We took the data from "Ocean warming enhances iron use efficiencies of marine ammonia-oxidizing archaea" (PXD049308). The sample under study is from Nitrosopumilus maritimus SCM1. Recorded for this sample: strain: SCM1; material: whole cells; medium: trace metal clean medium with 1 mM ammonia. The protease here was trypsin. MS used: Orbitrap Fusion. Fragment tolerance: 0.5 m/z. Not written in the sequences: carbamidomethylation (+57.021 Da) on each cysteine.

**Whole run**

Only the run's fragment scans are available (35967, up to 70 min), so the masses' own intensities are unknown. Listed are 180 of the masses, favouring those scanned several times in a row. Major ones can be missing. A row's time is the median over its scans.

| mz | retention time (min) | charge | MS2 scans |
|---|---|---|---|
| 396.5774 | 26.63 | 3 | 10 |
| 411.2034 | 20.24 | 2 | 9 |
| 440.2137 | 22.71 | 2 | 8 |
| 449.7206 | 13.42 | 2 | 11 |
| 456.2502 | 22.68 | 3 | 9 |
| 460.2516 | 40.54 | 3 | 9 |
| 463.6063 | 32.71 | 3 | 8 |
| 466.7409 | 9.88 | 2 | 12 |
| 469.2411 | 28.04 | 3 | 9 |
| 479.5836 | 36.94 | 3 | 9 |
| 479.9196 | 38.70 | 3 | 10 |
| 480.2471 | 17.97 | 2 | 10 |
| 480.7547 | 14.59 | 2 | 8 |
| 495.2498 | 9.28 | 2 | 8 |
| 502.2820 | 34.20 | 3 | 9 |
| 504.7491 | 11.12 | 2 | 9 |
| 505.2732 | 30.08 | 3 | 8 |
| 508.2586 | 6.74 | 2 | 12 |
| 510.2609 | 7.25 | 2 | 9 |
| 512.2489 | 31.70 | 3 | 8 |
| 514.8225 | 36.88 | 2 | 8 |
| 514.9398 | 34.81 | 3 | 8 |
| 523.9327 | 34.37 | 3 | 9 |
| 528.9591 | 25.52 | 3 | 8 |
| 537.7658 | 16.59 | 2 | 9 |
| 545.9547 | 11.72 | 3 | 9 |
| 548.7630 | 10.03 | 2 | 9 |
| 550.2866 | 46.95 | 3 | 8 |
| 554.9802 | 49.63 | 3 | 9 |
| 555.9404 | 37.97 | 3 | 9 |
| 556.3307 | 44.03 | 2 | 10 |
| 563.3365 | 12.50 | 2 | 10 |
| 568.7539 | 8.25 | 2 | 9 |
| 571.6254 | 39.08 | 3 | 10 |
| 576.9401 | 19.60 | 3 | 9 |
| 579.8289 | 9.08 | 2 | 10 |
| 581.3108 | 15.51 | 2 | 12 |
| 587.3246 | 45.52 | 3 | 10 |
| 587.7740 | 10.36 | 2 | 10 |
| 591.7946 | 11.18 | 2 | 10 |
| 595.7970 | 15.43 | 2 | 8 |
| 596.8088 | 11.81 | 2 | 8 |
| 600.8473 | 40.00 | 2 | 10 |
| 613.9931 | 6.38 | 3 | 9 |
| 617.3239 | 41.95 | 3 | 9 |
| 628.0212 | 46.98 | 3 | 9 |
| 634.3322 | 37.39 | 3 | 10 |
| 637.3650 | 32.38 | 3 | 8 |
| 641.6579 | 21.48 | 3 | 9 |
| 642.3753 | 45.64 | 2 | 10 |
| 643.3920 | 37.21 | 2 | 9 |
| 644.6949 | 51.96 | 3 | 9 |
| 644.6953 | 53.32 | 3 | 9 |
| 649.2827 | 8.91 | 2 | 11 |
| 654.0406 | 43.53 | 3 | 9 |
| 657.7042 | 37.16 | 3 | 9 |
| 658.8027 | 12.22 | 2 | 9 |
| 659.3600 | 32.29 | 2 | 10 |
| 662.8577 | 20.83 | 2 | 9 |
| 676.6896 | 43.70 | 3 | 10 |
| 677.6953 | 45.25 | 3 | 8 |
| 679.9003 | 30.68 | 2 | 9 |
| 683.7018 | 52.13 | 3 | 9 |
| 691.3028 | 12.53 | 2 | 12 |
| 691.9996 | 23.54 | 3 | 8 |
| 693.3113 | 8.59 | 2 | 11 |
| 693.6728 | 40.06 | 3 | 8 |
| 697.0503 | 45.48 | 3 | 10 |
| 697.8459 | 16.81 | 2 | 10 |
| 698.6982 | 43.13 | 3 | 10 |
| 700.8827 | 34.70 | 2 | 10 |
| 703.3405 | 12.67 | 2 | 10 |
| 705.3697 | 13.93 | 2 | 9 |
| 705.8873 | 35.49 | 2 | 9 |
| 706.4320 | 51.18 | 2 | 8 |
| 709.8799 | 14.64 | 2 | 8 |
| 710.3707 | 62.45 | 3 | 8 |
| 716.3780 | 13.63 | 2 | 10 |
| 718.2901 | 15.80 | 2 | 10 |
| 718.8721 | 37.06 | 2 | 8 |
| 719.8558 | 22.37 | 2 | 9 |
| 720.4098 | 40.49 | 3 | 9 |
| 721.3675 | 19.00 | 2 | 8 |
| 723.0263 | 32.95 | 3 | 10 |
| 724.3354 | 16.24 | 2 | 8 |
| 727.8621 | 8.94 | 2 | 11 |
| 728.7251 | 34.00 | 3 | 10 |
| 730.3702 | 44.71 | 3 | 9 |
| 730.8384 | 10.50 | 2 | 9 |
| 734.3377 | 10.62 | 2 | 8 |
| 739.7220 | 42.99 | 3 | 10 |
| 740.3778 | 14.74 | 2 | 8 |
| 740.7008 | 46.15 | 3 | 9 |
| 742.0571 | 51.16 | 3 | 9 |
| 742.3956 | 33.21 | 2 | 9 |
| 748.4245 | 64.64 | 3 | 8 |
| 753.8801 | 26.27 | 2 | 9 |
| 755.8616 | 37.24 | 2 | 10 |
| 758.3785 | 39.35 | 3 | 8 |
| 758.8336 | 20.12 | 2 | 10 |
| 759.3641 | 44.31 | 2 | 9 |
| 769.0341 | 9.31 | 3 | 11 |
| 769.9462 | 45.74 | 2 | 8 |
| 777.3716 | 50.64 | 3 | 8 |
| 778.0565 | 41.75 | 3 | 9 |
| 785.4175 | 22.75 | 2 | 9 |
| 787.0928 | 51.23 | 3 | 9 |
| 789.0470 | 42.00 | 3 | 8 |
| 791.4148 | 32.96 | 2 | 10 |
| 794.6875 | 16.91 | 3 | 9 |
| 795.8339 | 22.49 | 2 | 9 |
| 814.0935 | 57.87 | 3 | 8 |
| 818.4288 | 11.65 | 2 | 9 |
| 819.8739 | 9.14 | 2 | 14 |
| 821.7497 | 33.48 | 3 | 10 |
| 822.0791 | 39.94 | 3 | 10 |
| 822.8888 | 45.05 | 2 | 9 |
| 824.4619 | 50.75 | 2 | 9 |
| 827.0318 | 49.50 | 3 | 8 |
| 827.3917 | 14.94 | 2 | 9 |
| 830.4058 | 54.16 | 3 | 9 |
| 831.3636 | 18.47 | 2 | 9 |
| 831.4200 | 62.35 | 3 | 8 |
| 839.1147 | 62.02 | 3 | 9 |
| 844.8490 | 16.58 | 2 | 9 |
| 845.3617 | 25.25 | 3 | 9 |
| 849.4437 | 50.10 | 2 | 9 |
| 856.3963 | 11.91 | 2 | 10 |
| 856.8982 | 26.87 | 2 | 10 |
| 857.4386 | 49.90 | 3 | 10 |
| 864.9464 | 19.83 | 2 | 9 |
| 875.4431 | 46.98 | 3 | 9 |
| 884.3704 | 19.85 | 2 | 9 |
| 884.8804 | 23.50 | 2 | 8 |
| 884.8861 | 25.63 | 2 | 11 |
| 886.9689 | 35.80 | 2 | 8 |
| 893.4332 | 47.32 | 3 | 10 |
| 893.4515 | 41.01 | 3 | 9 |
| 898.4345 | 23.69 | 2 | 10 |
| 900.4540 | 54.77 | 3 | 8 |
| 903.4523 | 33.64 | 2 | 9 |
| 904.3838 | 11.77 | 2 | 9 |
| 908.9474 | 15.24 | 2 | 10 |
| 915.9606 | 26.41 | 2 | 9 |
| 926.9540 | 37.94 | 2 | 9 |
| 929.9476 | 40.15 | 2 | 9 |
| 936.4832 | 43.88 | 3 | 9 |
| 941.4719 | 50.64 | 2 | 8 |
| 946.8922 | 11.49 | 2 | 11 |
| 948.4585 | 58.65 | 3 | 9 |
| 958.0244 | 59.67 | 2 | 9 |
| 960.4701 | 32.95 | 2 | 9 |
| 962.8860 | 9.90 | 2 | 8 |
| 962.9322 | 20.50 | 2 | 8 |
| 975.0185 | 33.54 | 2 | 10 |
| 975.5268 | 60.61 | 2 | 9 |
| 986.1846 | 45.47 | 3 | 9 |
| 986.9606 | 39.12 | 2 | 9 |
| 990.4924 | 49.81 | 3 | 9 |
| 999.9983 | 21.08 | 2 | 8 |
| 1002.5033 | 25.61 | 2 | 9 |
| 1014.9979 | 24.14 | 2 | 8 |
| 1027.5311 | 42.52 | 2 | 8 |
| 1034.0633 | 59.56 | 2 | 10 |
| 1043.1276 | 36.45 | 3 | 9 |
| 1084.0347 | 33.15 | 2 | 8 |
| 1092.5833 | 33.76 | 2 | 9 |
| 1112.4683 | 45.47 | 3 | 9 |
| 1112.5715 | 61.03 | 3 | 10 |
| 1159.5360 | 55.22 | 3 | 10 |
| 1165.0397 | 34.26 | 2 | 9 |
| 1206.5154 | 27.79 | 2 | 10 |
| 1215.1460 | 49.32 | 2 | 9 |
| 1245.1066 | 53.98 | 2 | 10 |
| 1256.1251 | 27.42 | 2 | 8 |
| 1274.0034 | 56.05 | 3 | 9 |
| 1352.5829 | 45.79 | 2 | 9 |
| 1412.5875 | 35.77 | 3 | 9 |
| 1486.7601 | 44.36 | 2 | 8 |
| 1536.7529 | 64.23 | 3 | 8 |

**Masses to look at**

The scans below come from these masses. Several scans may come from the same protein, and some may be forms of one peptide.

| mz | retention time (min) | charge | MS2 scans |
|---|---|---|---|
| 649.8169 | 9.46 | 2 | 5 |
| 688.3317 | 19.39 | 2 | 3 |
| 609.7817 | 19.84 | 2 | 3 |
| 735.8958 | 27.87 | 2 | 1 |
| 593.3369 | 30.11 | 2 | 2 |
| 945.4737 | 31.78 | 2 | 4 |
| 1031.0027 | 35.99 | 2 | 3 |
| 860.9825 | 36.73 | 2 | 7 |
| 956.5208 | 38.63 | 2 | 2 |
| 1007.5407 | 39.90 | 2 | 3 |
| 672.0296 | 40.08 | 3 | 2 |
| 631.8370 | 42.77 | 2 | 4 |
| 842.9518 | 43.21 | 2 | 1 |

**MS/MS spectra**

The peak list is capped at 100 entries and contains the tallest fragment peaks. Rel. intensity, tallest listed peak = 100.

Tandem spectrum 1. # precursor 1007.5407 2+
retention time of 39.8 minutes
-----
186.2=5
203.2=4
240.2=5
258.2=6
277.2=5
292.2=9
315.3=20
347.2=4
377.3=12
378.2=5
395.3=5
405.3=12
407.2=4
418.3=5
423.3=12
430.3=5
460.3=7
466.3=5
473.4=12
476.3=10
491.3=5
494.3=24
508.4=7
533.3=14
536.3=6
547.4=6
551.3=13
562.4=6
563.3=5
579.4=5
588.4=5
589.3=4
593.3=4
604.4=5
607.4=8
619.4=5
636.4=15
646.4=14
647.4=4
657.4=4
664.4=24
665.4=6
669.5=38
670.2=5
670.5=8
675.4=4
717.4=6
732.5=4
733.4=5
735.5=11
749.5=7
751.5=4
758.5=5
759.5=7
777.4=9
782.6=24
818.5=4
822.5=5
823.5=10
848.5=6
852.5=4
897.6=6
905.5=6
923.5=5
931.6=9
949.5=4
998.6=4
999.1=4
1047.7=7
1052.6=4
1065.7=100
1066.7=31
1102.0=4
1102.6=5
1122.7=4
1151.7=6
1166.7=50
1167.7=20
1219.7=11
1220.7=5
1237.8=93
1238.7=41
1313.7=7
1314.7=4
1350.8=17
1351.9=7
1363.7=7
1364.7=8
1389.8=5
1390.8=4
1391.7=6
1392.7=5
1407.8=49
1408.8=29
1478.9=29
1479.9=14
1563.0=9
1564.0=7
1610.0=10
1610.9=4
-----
Annotated peaks:
| m/z | ion |
|---|---|
| 240.2 | b3-H2O |
| 258.2 | b3 |
| 315.3 | y3 |
| 377.3 | a4 |
| 405.3 | b4 |
| 473.4 | y5 |
| 508.4 | a5 |
| 533.3 | y11++ |
| 536.3 | b5 |
| 579.4 | a6 |
| 607.4 | b6 |
| 619.4 | y13++ |
| 636.4 | a7 |
| 646.4 | b7-H2O |
| 664.4 | b7 |
| 665.4 | b7 M+1 |
| 669.5 | y7 |
| 749.5 | a8 |
| 759.5 | b8-H2O |
| 777.4 | b8 |
| 782.6 | y8 |
| 848.5 | b9 |
| 897.6 | y9 |
| 931.6 | b10-H2O |
| 949.5 | b10 |
| 998.6 | prec-H2O++ |
| 1047.7 | y11-H2O |
| 1065.7 | y11 |
| 1066.7 | y11 M+1 |
| 1166.7 | y12 |
| 1167.7 | y12 M+1 |
| 1219.7 | y13-H2O |
| 1237.8 | y13 |
| 1238.7 | y13 M+1 |
| 1350.8 | y14 |
| 1351.9 | y14 M+1 |
| 1389.8 | y15-H2O |
| 1407.8 | y15 |
| 1408.8 | y15 M+1 |
| 1478.9 | y16 |
| 1479.9 | y16 M+1 |
| 1610.0 | y17 |
| 1610.9 | y17 M+1 |
Possible peptides:
1. ISGFMAGIATPADLPVGTPAK: 99%
From: DUF35 domain-containing protein (Nmar_1630, A9A648)

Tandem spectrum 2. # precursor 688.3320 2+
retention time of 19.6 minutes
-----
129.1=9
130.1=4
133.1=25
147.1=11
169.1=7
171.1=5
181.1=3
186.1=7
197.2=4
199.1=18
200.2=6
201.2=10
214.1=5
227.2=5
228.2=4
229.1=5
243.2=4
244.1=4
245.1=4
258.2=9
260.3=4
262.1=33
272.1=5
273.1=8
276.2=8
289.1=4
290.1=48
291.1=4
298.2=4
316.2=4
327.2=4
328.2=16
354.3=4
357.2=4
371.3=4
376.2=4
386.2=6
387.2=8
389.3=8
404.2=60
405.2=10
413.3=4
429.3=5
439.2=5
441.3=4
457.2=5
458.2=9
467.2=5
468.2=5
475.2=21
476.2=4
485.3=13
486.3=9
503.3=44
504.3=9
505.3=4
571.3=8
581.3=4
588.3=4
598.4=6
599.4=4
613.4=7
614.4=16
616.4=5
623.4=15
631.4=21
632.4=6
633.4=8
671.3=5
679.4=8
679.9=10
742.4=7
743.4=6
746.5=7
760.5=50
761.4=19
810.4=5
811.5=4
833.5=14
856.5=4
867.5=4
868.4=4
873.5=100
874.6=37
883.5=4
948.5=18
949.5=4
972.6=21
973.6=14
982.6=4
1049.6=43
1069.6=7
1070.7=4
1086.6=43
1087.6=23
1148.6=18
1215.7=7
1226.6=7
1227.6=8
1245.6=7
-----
Annotated peaks:
| m/z | ion |
|---|---|
| 129.1 | y1-H2O |
| 133.1 | a1 |
| 147.1 | y1 |
| 258.2 | y2-H2O |
| 262.1 | a2 |
| 272.1 | b2-H2O |
| 276.2 | y2 |
| 290.1 | b2 |
| 316.2 | y5++ |
| 371.3 | y3-H2O |
| 376.2 | a3 |
| 386.2 | b3-H2O |
| 387.2 | b3-NH3 |
| 389.3 | y3 |
| 404.2 | b3 |
| 405.2 | b3 M+1 |
| 475.2 | a4 |
| 485.3 | b4-H2O or y4-H2O |
| 503.3 | b4 or y4 |
| 598.4 | b5-H2O |
| 613.4 | y5-H2O |
| 614.4 | y5-NH3 |
| 616.4 | b5 |
| 631.4 | y5 |
| 632.4 | y5 M+1 |
| 742.4 | y6-H2O |
| 760.5 | y6 |
| 761.4 | y6 M+1 |
| 873.5 | y7 |
| 874.6 | y7 M+1 |
| 972.6 | y8 |
| 973.6 | y8 M+1 |
| 1069.6 | y9-NH3 |
| 1070.7 | y9-NH3 M+1 |
| 1086.6 | y9 |
| 1087.6 | y9 M+1 |
| 1215.7 | y10 |
Possible peptides:
1. CENVIEQNLEK: 99%
From: Aspartate/glutamate/uridylate kinase (Nmar_0193, A9A1W8)

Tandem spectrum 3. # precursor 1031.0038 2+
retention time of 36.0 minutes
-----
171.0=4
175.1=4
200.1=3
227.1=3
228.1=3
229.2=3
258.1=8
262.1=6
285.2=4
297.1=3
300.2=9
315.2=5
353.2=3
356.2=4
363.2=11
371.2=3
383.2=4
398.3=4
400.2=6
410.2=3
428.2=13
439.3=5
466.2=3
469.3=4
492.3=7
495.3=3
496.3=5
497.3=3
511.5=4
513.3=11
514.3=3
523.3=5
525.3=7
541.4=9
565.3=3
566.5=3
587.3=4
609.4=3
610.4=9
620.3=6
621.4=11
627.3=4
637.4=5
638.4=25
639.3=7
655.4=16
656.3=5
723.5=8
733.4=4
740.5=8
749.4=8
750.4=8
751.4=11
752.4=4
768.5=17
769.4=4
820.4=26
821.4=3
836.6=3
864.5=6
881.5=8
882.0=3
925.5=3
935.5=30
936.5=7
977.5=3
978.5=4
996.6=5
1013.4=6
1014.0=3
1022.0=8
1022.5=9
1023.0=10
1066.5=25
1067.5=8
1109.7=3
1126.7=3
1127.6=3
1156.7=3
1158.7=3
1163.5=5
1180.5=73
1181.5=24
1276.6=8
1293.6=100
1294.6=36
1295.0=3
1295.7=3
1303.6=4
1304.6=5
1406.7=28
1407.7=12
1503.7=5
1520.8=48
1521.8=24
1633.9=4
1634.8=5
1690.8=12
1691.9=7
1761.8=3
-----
Annotated peaks:
| m/z | ion |
|---|---|
| 171.0 | b2 |
| 175.1 | y1 |
| 262.1 | y2 |
| 300.2 | b3 |
| 353.2 | b4-H2O |
| 363.2 | y3 |
| 371.2 | b4 |
| 400.2 | a5 |
| 410.2 | b5-H2O |
| 428.2 | b5 |
| 492.3 | y4 |
| 513.3 | a6 |
| 523.3 | b6-H2O |
| 541.4 | b6 |
| 621.4 | y5 |
| 627.3 | a7 |
| 637.4 | b7-H2O |
| 638.4 | b7-NH3 |
| 639.3 | b7-NH3 M+1 |
| 655.4 | b7 |
| 656.3 | b7 M+1 |
| 740.5 | a8 |
| 749.4 | y6 |
| 751.4 | b8-NH3 |
| 752.4 | b8-NH3 M+1 |
| 768.5 | b8 |
| 769.4 | b8 M+1 |
| 820.4 | y7 |
| 821.4 | y7 M+1 |
| 864.5 | b9-NH3 |
| 935.5 | y8 |
| 936.5 | y8 M+1 |
| 978.5 | b10-NH3 |
| 1022.0 | prec-H2O++ |
| 1066.5 | y9 |
| 1067.5 | y9 M+1 |
| 1109.7 | b11-NH3 |
| 1126.7 | b11 |
| 1163.5 | y10-NH3 |
| 1180.5 | y10 |
| 1181.5 | y10 M+1 |
| 1276.6 | y11-NH3 |
| 1293.6 | y11 |
| 1294.6 | y11 M+1 |
| 1406.7 | y12 |
| 1407.7 | y12 M+1 |
| 1503.7 | y13-NH3 |
| 1520.8 | y13 |
| 1521.8 | y13 M+1 |
| 1633.9 | y14 |
| 1634.8 | y14 M+1 |
| 1690.8 | y15 |
| 1691.9 | y15 M+1 |
| 1761.8 | y16 |
Possible peptides:
1. IGEAGLNILNMDAQEETSR: 99%
From: Aspartate/glutamate/uridylate kinase (Nmar_0193, A9A1W8)

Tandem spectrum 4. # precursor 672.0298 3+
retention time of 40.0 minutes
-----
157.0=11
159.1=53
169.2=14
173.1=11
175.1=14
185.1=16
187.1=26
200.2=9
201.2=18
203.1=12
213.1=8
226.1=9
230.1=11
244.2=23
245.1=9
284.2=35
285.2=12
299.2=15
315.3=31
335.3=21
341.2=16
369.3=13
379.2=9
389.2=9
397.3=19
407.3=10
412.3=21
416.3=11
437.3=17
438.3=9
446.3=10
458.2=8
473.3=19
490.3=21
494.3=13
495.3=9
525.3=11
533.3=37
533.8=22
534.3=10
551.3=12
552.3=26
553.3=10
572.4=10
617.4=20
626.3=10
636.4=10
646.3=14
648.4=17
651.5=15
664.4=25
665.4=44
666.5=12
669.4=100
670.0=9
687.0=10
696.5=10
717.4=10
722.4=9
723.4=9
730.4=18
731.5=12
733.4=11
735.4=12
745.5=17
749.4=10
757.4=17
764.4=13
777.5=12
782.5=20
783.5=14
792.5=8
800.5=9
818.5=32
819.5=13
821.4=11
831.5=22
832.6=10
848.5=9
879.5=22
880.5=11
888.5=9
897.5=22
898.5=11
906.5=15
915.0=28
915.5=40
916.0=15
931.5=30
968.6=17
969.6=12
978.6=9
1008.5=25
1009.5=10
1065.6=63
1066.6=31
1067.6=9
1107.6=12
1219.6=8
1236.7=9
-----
The same neutral mass as scan 1, in a different charge state and at about the same time. Shared peaks include scan 1's b9, y3, y5, y7, y8, y9, y11 and y11++.
Annotated peaks:
| m/z | ion |
|---|---|
| 173.1 | a2 |
| 200.2 | y2-H2O |
| 201.2 | b2 |
| 315.3 | y3 |
| 416.3 | y4 |
| 473.3 | y5 |
| 533.3 | y11++ |
| 572.4 | y6 |
| 636.4 | a7 |
| 646.3 | b7-H2O |
| 664.4 | b7 or b14-H2O++ |
| 669.4 | y7 |
| 749.4 | a8 |
| 764.4 | y8-H2O |
| 777.5 | b8 |
| 782.5 | y8 |
| 848.5 | b9 |
| 897.5 | y9 |
| 898.5 | y9 M+1 |
| 931.5 | b10-H2O |
| 968.6 | y10 |
| 969.6 | y10 M+1 |
| 1065.6 | y11 |
| 1066.6 | y11 M+1 |
Possible peptides:
1. ISGFMAGIATPADLPVGTPAK: 99%
From: DUF35 domain-containing protein (Nmar_1630, A9A648)

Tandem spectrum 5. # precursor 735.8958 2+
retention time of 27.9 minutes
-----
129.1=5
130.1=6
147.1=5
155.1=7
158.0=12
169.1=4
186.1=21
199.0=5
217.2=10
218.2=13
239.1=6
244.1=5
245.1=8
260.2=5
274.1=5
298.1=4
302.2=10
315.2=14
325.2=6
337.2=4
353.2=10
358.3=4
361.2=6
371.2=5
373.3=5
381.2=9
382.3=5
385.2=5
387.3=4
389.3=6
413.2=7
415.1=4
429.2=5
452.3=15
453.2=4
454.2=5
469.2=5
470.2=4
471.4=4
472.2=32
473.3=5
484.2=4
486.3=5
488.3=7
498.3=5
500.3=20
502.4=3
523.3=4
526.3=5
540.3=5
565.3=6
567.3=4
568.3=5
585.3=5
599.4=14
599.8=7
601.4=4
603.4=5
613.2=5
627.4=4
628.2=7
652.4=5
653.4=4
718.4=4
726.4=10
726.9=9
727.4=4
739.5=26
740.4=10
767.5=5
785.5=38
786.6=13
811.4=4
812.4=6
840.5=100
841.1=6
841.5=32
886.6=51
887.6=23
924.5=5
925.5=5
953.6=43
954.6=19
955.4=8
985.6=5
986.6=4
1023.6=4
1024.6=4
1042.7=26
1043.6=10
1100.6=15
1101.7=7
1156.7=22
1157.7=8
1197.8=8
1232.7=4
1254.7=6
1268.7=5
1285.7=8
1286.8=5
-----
Annotated peaks:
| m/z | ion |
|---|---|
| 129.1 | y1-H2O |
| 130.1 | y1-NH3 |
| 147.1 | y1 |
| 158.0 | a2 |
| 169.1 | b2-NH3 |
| 186.1 | b2 |
| 260.2 | y2 |
| 298.1 | b3-NH3 |
| 315.2 | b3 |
| 373.3 | y3 |
| 429.2 | b4 |
| 469.2 | b5-NH3 |
| 486.3 | b5 |
| 488.3 | y4 |
| 567.3 | b6-H2O |
| 568.3 | b6-NH3 |
| 585.3 | b6 |
| 601.4 | y5 |
| 726.9 | prec-H2O++ |
| 767.5 | y7-H2O |
| 785.5 | y7 |
| 786.6 | y7 M+1 |
| 886.6 | y8 |
| 887.6 | y8 M+1 |
| 985.6 | y9 |
| 986.6 | y9 M+1 |
| 1042.7 | y10 |
| 1043.6 | y10 M+1 |
| 1156.7 | y11 |
| 1157.7 | y11 M+1 |
| 1268.7 | y12-NH3 |
| 1285.7 | y12 |
| 1286.8 | y12 M+1 |
Possible peptides:
1. NAENGVTPSLDIIK: 99%
From: Aspartate/glutamate/uridylate kinase (Nmar_0193, A9A1W8)

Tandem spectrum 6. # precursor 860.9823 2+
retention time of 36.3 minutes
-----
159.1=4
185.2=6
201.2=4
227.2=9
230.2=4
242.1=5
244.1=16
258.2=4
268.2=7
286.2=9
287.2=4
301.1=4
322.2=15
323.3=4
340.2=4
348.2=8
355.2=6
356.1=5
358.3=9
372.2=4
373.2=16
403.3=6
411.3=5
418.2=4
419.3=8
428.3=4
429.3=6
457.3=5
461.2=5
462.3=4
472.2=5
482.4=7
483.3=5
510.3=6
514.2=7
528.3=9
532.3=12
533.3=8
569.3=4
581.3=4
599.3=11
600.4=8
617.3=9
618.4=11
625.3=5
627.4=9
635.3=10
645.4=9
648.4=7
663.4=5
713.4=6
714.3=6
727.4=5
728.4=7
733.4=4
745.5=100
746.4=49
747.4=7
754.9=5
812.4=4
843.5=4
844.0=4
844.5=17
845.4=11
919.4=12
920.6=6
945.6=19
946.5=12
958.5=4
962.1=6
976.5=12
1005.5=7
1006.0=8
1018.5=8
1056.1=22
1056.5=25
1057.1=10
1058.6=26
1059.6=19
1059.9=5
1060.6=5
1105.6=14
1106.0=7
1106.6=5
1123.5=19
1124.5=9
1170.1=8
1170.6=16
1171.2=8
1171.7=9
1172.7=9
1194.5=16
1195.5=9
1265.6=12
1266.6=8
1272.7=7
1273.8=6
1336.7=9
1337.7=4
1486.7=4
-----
Annotated peaks:
| m/z | ion |
|---|---|
| 185.2 | b2 |
| 268.2 | b3-H2O |
| 286.2 | b3 |
| 532.3 | b5-H2O |
| 635.3 | a6 |
| 645.4 | b6-H2O |
| 648.4 | y6 |
| 663.4 | b6 |
| 727.4 | y7-H2O |
| 728.4 | y7-NH3 |
| 745.5 | y7 |
| 746.4 | y7 M+1 |
| 844.5 | y8 |
| 845.4 | y8 M+1 |
| 945.6 | y9 |
| 946.5 | y9 M+1 |
| 976.5 | b9 |
| 1058.6 | y10 |
| 1059.6 | y10 M+1 |
| 1170.6 | b11 |
| 1171.7 | y11 |
| 1172.7 | y11 M+1 |
| 1272.7 | y12 |
| 1273.8 | y12 M+1 |
Possible peptides:
1. IATYTIITVPPAGFEK: 99%
From: DUF35 domain-containing protein (Nmar_1630, A9A648)

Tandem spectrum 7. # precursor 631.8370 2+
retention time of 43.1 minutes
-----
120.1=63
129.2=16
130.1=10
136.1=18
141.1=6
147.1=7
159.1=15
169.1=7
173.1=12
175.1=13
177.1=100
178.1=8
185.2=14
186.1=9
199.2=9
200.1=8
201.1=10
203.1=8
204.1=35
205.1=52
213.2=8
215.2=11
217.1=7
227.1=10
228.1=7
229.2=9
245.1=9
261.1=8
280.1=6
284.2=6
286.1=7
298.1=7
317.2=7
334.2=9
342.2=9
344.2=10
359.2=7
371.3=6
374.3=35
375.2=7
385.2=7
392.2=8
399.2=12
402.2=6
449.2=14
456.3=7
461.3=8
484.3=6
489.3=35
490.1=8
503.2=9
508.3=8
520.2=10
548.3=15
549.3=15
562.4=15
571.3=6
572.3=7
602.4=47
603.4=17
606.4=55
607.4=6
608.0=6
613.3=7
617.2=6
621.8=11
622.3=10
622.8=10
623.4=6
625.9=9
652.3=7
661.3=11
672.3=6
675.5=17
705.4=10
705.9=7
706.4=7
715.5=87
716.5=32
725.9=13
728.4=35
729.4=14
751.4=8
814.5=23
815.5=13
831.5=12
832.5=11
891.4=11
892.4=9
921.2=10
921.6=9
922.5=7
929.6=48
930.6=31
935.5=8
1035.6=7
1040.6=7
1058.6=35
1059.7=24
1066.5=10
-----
Annotated peaks:
| m/z | ion |
|---|---|
| 120.1 | F immonium |
| 129.2 | y1-H2O |
| 147.1 | y1 |
| 177.1 | a2 |
| 204.1 | y2 |
| 205.1 | b2 |
| 317.2 | y3 |
| 334.2 | b3 |
| 374.3 | y4 |
| 375.2 | y4 M+1 |
| 449.2 | b4 |
| 489.3 | y5 |
| 490.1 | y5 M+1 |
| 520.2 | a5 |
| 548.3 | b5 |
| 602.4 | y6 |
| 603.4 | y6 M+1 |
| 661.3 | b6 |
| 715.5 | y7 |
| 716.5 | y7 M+1 |
| 814.5 | y8 |
| 815.5 | y8 M+1 |
| 929.6 | y9 |
| 930.6 | y9 M+1 |
| 1040.6 | y10-H2O |
| 1058.6 | y10 |
Possible peptides:
1. GFEDVLLDGIGK: 99%
From: DUF35 domain-containing protein (Nmar_1630, A9A648)

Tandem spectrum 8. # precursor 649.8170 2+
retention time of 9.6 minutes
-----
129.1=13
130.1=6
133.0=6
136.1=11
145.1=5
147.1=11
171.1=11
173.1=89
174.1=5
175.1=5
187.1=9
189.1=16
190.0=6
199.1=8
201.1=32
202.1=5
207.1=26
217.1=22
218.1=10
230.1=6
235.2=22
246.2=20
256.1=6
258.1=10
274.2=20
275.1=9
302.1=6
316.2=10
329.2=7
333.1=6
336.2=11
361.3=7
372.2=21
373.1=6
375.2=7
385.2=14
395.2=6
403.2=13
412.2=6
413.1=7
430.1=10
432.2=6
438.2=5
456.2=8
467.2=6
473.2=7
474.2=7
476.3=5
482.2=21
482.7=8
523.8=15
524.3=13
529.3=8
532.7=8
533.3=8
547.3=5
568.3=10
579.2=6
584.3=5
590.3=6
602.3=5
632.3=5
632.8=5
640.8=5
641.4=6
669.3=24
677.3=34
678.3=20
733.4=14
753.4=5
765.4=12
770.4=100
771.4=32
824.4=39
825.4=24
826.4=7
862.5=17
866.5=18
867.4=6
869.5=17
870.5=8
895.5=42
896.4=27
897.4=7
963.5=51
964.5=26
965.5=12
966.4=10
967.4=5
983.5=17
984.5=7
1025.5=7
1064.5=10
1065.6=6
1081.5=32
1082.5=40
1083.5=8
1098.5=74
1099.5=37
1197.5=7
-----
Annotated peaks:
| m/z | ion |
|---|---|
| 136.1 | Y immonium |
| 173.1 | a2 |
| 175.1 | y1 |
| 201.1 | b2 |
| 316.2 | b3 |
| 412.2 | b4-H2O |
| 413.1 | b4-NH3 |
| 430.1 | b4 |
| 467.2 | y3 |
| 529.3 | b5 |
| 568.3 | y4 |
| 602.3 | a6 |
| 640.8 | prec-H2O++ |
| 669.3 | y5 |
| 753.4 | y6-NH3 |
| 770.4 | y6 |
| 771.4 | y6 M+1 |
| 869.5 | y7 |
| 870.5 | y7 M+1 |
| 983.5 | y8 |
| 984.5 | y8 M+1 |
| 1098.5 | y9 |
| 1099.5 | y9 M+1 |
| 1197.5 | y10 |
Possible peptides:
1. TVDNVTTTYER: 99%
From: Aspartate/glutamate/uridylate kinase (Nmar_0193, A9A1W8)

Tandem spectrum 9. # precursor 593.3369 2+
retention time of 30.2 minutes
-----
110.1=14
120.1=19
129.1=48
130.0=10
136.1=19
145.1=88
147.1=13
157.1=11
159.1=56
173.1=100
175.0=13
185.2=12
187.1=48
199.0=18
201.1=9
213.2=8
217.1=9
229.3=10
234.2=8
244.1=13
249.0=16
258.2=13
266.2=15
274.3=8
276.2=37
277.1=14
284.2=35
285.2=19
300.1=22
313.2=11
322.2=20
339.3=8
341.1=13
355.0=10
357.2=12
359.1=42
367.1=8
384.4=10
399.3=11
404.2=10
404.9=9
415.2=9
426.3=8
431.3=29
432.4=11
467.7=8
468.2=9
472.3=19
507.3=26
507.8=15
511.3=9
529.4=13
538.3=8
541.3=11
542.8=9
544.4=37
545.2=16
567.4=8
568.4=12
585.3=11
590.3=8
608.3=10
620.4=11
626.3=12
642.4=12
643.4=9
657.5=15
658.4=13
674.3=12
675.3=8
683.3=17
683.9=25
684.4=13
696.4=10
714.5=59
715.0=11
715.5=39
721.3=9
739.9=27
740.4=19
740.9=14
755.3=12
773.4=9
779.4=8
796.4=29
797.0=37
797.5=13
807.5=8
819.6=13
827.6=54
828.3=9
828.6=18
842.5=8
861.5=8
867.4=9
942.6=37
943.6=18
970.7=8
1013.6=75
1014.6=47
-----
Annotated peaks:
| m/z | ion |
|---|---|
| 110.1 | H immonium |
| 120.1 | F immonium |
| 129.1 | y1-H2O |
| 145.1 | a2 |
| 147.1 | y1 |
| 173.1 | b2 |
| 244.1 | b3 |
| 266.2 | y2-H2O |
| 284.2 | y2 |
| 341.1 | b4-H2O |
| 359.1 | b4 |
| 431.3 | y3 |
| 432.4 | y3 M+1 |
| 472.3 | b5 |
| 507.3 | y9++ |
| 511.3 | b6-H2O |
| 529.4 | b6 |
| 544.4 | y4 |
| 545.2 | y4 M+1 |
| 642.4 | b7 |
| 657.5 | y5 |
| 714.5 | y6 |
| 827.6 | y7 |
| 942.6 | y8 |
| 943.6 | y8 M+1 |
| 1013.6 | y9 |
| 1014.6 | y9 M+1 |
Possible peptides:
1. TAADLGILFHK: 99%
From: Aspartate/glutamate/uridylate kinase (Nmar_0193, A9A1W8)

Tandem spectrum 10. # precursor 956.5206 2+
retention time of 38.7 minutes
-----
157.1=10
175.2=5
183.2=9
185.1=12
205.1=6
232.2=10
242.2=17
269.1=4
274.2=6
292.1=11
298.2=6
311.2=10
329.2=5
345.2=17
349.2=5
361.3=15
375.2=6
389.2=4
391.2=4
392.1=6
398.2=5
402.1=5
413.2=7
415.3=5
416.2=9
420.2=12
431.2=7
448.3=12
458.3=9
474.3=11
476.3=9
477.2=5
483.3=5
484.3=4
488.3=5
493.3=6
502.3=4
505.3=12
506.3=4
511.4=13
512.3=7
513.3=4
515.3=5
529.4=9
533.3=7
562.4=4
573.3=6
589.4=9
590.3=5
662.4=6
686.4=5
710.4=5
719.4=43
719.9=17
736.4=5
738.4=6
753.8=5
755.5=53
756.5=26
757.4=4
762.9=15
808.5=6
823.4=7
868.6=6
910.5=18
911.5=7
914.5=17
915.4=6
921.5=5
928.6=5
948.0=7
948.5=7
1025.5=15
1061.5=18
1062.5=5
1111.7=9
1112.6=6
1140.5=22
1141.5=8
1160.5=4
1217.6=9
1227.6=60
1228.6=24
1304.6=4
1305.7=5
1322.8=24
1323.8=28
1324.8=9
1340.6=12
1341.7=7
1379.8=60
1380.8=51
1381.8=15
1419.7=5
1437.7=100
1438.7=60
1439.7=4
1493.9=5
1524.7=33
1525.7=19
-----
Annotated peaks:
| m/z | ion |
|---|---|
| 157.1 | y1-H2O |
| 175.2 | y1 |
| 205.1 | b2 |
| 349.2 | b4 |
| 392.1 | a5 |
| 398.2 | y3-H2O |
| 402.1 | b5-H2O |
| 416.2 | y3 |
| 420.2 | b5 |
| 505.3 | a6 |
| 511.4 | y4-H2O |
| 515.3 | b6-H2O |
| 529.4 | y4 |
| 533.3 | b6 |
| 562.4 | a7 |
| 755.5 | y6 |
| 756.5 | y6 M+1 |
| 868.6 | y7 |
| 1111.7 | y10 |
| 1112.6 | y10 M+1 |
| 1140.5 | b13-NH3 |
| 1141.5 | b13-NH3 M+1 |
| 1304.6 | y12-H2O |
| 1305.7 | y12-NH3 |
| 1322.8 | y12 |
| 1379.8 | y13 |
| 1380.8 | y13 M+1 |
Possible peptides:
1. FGGSAIGPNGVSIPEIIQR: 99%
From: Aspartate/glutamate/uridylate kinase (Nmar_0193, A9A1W8)

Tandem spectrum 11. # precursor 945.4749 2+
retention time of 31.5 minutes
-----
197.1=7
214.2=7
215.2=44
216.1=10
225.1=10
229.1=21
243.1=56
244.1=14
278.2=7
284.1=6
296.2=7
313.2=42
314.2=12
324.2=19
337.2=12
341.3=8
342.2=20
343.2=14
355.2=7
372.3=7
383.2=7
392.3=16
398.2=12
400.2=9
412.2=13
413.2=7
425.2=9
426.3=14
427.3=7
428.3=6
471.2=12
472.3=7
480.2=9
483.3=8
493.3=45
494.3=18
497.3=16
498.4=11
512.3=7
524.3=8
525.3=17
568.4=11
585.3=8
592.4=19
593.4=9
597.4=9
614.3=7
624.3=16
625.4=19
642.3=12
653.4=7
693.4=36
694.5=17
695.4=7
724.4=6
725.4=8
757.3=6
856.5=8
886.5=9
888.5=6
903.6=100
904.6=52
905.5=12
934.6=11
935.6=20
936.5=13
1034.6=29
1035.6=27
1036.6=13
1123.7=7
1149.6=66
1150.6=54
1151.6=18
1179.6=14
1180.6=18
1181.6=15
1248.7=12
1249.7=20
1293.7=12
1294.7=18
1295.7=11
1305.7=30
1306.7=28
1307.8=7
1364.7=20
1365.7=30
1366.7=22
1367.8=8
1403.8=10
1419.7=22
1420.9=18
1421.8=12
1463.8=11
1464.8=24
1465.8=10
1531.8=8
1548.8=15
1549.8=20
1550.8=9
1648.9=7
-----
Annotated peaks:
| m/z | ion |
|---|---|
| 215.2 | a2 |
| 225.1 | b2-H2O |
| 243.1 | b2 |
| 278.2 | y2 |
| 324.2 | b3-H2O |
| 342.2 | b3 |
| 392.3 | y3 |
| 471.2 | b4 |
| 493.3 | y4 |
| 494.3 | y4 M+1 |
| 568.4 | b5-NH3 |
| 585.3 | b5 |
| 592.4 | y5 |
| 593.4 | y5 M+1 |
| 614.3 | a6 |
| 624.3 | b6-H2O |
| 642.3 | b6 |
| 653.4 | y12++ |
| 693.4 | y6 |
| 694.5 | y6 M+1 |
| 724.4 | b7-NH3 |
| 856.5 | b8 |
| 886.5 | y8-NH3 |
| 903.6 | y8 |
| 904.6 | y8 M+1 |
| 1034.6 | y9 |
| 1149.6 | y10 |
| 1150.6 | y10 M+1 |
| 1179.6 | b11-H2O |
| 1180.6 | b11-NH3 |
| 1181.6 | b11-NH3 M+1 |
| 1248.7 | y11 |
| 1305.7 | y12 |
| 1306.7 | y12 M+1 |
| 1419.7 | y13 |
| 1420.9 | y13 M+1 |
| 1531.8 | y14-NH3 |
| 1548.8 | y14 |
Possible peptides:
1. EIVENGVDMPITVTNMK: 99%
From: Aspartate/glutamate/uridylate kinase (Nmar_0193, A9A1W8)

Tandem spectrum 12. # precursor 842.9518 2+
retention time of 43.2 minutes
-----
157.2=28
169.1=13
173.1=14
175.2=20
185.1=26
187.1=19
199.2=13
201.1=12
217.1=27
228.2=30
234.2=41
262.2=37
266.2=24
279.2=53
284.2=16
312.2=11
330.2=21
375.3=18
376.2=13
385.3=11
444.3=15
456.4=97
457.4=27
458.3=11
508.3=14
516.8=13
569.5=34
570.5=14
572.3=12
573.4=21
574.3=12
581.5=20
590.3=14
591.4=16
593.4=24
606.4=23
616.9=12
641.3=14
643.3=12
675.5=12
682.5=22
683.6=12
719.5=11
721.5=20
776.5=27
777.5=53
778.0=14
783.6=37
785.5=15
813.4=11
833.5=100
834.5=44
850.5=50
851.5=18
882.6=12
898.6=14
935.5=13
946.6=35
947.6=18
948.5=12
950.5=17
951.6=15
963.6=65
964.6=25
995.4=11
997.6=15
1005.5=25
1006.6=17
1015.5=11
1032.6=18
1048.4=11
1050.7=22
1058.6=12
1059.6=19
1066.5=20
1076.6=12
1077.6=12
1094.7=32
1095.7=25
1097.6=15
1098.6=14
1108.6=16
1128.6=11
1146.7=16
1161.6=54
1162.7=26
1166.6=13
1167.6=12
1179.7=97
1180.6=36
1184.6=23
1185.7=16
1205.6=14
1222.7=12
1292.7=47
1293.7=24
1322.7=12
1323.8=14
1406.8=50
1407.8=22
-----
Annotated peaks:
| m/z | ion |
|---|---|
| 157.2 | a2 |
| 185.1 | b2 |
| 279.2 | y2 |
| 375.3 | y3-H2O |
| 456.4 | b5 |
| 457.4 | b5 M+1 |
| 593.4 | b6 |
| 721.5 | b7 |
| 777.5 | b14++ |
| 850.5 | b8 |
| 851.5 | b8 M+1 |
| 946.6 | b9-NH3 |
| 963.6 | b9 |
| 964.6 | y8 |
| 1032.6 | b10-H2O |
| 1050.7 | b10 |
| 1161.6 | b11-H2O |
| 1179.7 | b11 |
| 1180.6 | b11 M+1 |
| 1292.7 | b12 |
| 1293.7 | b12 M+1 |
| 1406.8 | b13 |
| 1407.8 | b13 M+1 |
Possible peptides:
1. AISAIHQEISEINFI: 99%
From: Aspartate/glutamate/uridylate kinase (Nmar_0193, A9A1W8)

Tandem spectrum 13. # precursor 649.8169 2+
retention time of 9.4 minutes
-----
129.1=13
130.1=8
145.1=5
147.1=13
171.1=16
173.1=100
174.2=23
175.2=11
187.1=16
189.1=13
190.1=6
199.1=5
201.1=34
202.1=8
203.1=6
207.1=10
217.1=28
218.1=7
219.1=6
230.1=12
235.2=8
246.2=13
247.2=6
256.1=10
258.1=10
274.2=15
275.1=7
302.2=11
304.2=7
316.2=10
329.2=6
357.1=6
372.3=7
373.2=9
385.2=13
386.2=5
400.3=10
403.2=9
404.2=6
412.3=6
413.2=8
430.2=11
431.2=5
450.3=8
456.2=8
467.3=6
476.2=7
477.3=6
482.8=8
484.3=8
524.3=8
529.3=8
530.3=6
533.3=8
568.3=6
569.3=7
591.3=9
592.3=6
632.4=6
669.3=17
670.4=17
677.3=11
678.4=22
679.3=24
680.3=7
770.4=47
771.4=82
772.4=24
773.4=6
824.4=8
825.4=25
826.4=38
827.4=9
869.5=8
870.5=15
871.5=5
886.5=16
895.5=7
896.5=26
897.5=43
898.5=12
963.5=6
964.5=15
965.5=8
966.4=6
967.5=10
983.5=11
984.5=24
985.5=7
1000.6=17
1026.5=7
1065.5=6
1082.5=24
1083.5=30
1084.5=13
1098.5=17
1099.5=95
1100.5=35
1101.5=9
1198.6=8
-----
Same precursor as scan 8 and at about the same time. The peaks in common include that scan's b5, y3, y4, y5, y6, y7, y8 and y9.
Annotated peaks:
| m/z | ion |
|---|---|
| 173.1 | a2 |
| 201.1 | b2 |
| 304.2 | y2 |
| 316.2 | b3 |
| 412.3 | b4-H2O |
| 413.2 | b4-NH3 |
| 430.2 | b4 |
| 450.3 | y3-NH3 |
| 467.3 | y3 |
| 529.3 | b5 |
| 568.3 | y4 |
| 669.3 | y5 |
| 770.4 | y6 |
| 869.5 | y7 |
| 983.5 | y8 |
| 1098.5 | y9 |
Possible peptides:
1. TVDNVTTTYER: 99%
From: Aspartate/glutamate/uridylate kinase (Nmar_0193, A9A1W8)

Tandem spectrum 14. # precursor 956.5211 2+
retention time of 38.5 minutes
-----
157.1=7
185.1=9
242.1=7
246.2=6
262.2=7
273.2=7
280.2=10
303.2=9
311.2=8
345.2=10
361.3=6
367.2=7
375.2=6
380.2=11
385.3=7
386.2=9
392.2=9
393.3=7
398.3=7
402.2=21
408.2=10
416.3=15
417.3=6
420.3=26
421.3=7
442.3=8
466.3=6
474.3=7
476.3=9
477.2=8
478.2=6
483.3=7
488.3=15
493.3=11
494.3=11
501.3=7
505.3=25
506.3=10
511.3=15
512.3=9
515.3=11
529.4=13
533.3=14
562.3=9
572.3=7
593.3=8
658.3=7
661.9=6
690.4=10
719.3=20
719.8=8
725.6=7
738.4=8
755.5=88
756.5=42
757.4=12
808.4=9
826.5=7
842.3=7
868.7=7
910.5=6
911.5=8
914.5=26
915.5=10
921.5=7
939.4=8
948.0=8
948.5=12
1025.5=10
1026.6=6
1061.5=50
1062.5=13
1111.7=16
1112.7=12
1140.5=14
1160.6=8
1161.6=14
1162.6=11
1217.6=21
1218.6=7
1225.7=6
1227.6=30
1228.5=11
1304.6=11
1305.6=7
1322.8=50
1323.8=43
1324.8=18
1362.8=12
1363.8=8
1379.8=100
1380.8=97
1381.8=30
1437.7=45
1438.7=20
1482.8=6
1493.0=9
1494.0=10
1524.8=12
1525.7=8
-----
The same precursor as scan 10 and at about the same time. The peaks in common include scan 10's b6, y3, y4, y6, y7, y10, y12 and y13.
Annotated peaks:
| m/z | ion |
|---|---|
| 157.1 | y1-H2O |
| 262.2 | b3 |
| 303.2 | y2 |
| 392.2 | a5 |
| 398.3 | y3-H2O |
| 402.2 | b5-H2O |
| 416.3 | y3 |
| 420.3 | b5 |
| 421.3 | b5 M+1 |
| 505.3 | a6 |
| 511.3 | y4-H2O |
| 515.3 | b6-H2O |
| 529.4 | y4 |
| 533.3 | b6 |
| 562.3 | a7 |
| 572.3 | b7-H2O |
| 658.3 | y5 |
| 661.9 | y12++ |
| 690.4 | y13++ |
| 738.4 | y6-NH3 |
| 755.5 | y6 |
| 756.5 | y6 M+1 |
| 868.7 | y7 |
| 939.4 | b11-H2O |
| 1111.7 | y10 |
| 1112.7 | y10 M+1 |
| 1140.5 | b13-NH3 |
| 1225.7 | y11 |
| 1322.8 | y12 |
| 1323.8 | y12 M+1 |
| 1362.8 | y13-NH3 |
| 1363.8 | y13-NH3 M+1 |
| 1379.8 | y13 |
| 1380.8 | y13 M+1 |
| 1493.0 | y14 |
| 1494.0 | y14 M+1 |
Possible peptides:
1. FGGSAIGPNGVSIPEIIQR: 99%
From: Aspartate/glutamate/uridylate kinase (Nmar_0193, A9A1W8)

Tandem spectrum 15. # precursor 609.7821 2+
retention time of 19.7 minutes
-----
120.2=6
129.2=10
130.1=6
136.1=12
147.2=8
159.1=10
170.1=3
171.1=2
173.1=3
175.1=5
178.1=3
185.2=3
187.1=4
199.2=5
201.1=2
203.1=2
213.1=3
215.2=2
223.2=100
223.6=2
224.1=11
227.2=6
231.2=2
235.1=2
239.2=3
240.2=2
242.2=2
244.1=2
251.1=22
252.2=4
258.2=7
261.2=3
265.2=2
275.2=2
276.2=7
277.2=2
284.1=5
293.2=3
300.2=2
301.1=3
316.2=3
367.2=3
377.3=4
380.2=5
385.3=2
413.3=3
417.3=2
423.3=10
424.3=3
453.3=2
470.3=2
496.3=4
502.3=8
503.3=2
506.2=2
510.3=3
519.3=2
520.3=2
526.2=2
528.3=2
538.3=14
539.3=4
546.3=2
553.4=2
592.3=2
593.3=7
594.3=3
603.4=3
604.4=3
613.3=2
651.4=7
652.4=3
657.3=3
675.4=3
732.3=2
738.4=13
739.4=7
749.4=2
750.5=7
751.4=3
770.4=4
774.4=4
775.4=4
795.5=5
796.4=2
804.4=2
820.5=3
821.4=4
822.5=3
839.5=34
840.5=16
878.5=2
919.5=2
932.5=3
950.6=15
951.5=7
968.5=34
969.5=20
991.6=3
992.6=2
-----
Annotated peaks:
| m/z | ion |
|---|---|
| 120.2 | F immonium |
| 129.2 | y1-H2O |
| 136.1 | Y immonium |
| 147.2 | y1 |
| 223.2 | a2 |
| 251.1 | b2 |
| 258.2 | y2-H2O |
| 276.2 | y2 |
| 380.2 | b3 |
| 423.3 | y3 |
| 424.3 | y3 M+1 |
| 453.3 | a4 |
| 538.3 | y4 |
| 539.3 | y4 M+1 |
| 651.4 | y5 |
| 652.4 | y5 M+1 |
| 738.4 | y6 |
| 739.4 | y6 M+1 |
| 821.4 | y7-H2O |
| 839.5 | y7 |
| 840.5 | y7 M+1 |
| 950.6 | y8-H2O |
| 968.5 | y8 |
| 969.5 | y8 M+1 |
Possible peptides:
1. SYETSIDFEK: 99%
From: Aspartate/glutamate/uridylate kinase (Nmar_0193, A9A1W8)

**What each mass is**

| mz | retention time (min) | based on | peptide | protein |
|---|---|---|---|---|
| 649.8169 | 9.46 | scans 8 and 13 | TVDNVTTTYER | Aspartate/glutamate/uridylate kinase (A9A1W8) |
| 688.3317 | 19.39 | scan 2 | CENVIEQNLEK | Aspartate/glutamate/uridylate kinase (A9A1W8) |
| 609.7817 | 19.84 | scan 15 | SYETSIDFEK | Aspartate/glutamate/uridylate kinase (A9A1W8) |
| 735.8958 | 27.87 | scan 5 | NAENGVTPSLDIIK | Aspartate/glutamate/uridylate kinase (A9A1W8) |
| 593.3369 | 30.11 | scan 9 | TAADLGILFHK | Aspartate/glutamate/uridylate kinase (A9A1W8) |
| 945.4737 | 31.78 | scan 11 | EIVENGVDMPITVTNMK | Aspartate/glutamate/uridylate kinase (A9A1W8) |
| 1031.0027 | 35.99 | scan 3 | IGEAGLNILNMDAQEETSR | Aspartate/glutamate/uridylate kinase (A9A1W8) |
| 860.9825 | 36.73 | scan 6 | IATYTIITVPPAGFEK | DUF35 domain-containing protein (A9A648) |
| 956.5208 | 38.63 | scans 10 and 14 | FGGSAIGPNGVSIPEIIQR | Aspartate/glutamate/uridylate kinase (A9A1W8) |
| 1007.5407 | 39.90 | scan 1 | ISGFMAGIATPADLPVGTPAK | DUF35 domain-containing protein (A9A648) |
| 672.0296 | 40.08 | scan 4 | ISGFMAGIATPADLPVGTPAK | DUF35 domain-containing protein (A9A648) |
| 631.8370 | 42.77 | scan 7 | GFEDVLLDGIGK | DUF35 domain-containing protein (A9A648) |
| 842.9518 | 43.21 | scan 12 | AISAIHQEISEINFI | Aspartate/glutamate/uridylate kinase (A9A1W8) |

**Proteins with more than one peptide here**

- Scans 1, 4, 6 and 7: 3 peptides of DUF35 domain-containing protein (Nmar_1630, A9A648). These scans cover residues 49-76 and 94-114 of its 128 residues.
- Scans 2, 3, 5, 8, 9, 10, 11, 12, 13, 14 and 15: 9 peptides of Aspartate/glutamate/uridylate kinase (Nmar_0193, A9A1W8). These scans cover residues 9-27, 65-78, 96-106, 204-214, 220-240, 285-301, 424-442 and 457-471 of its 471 residues.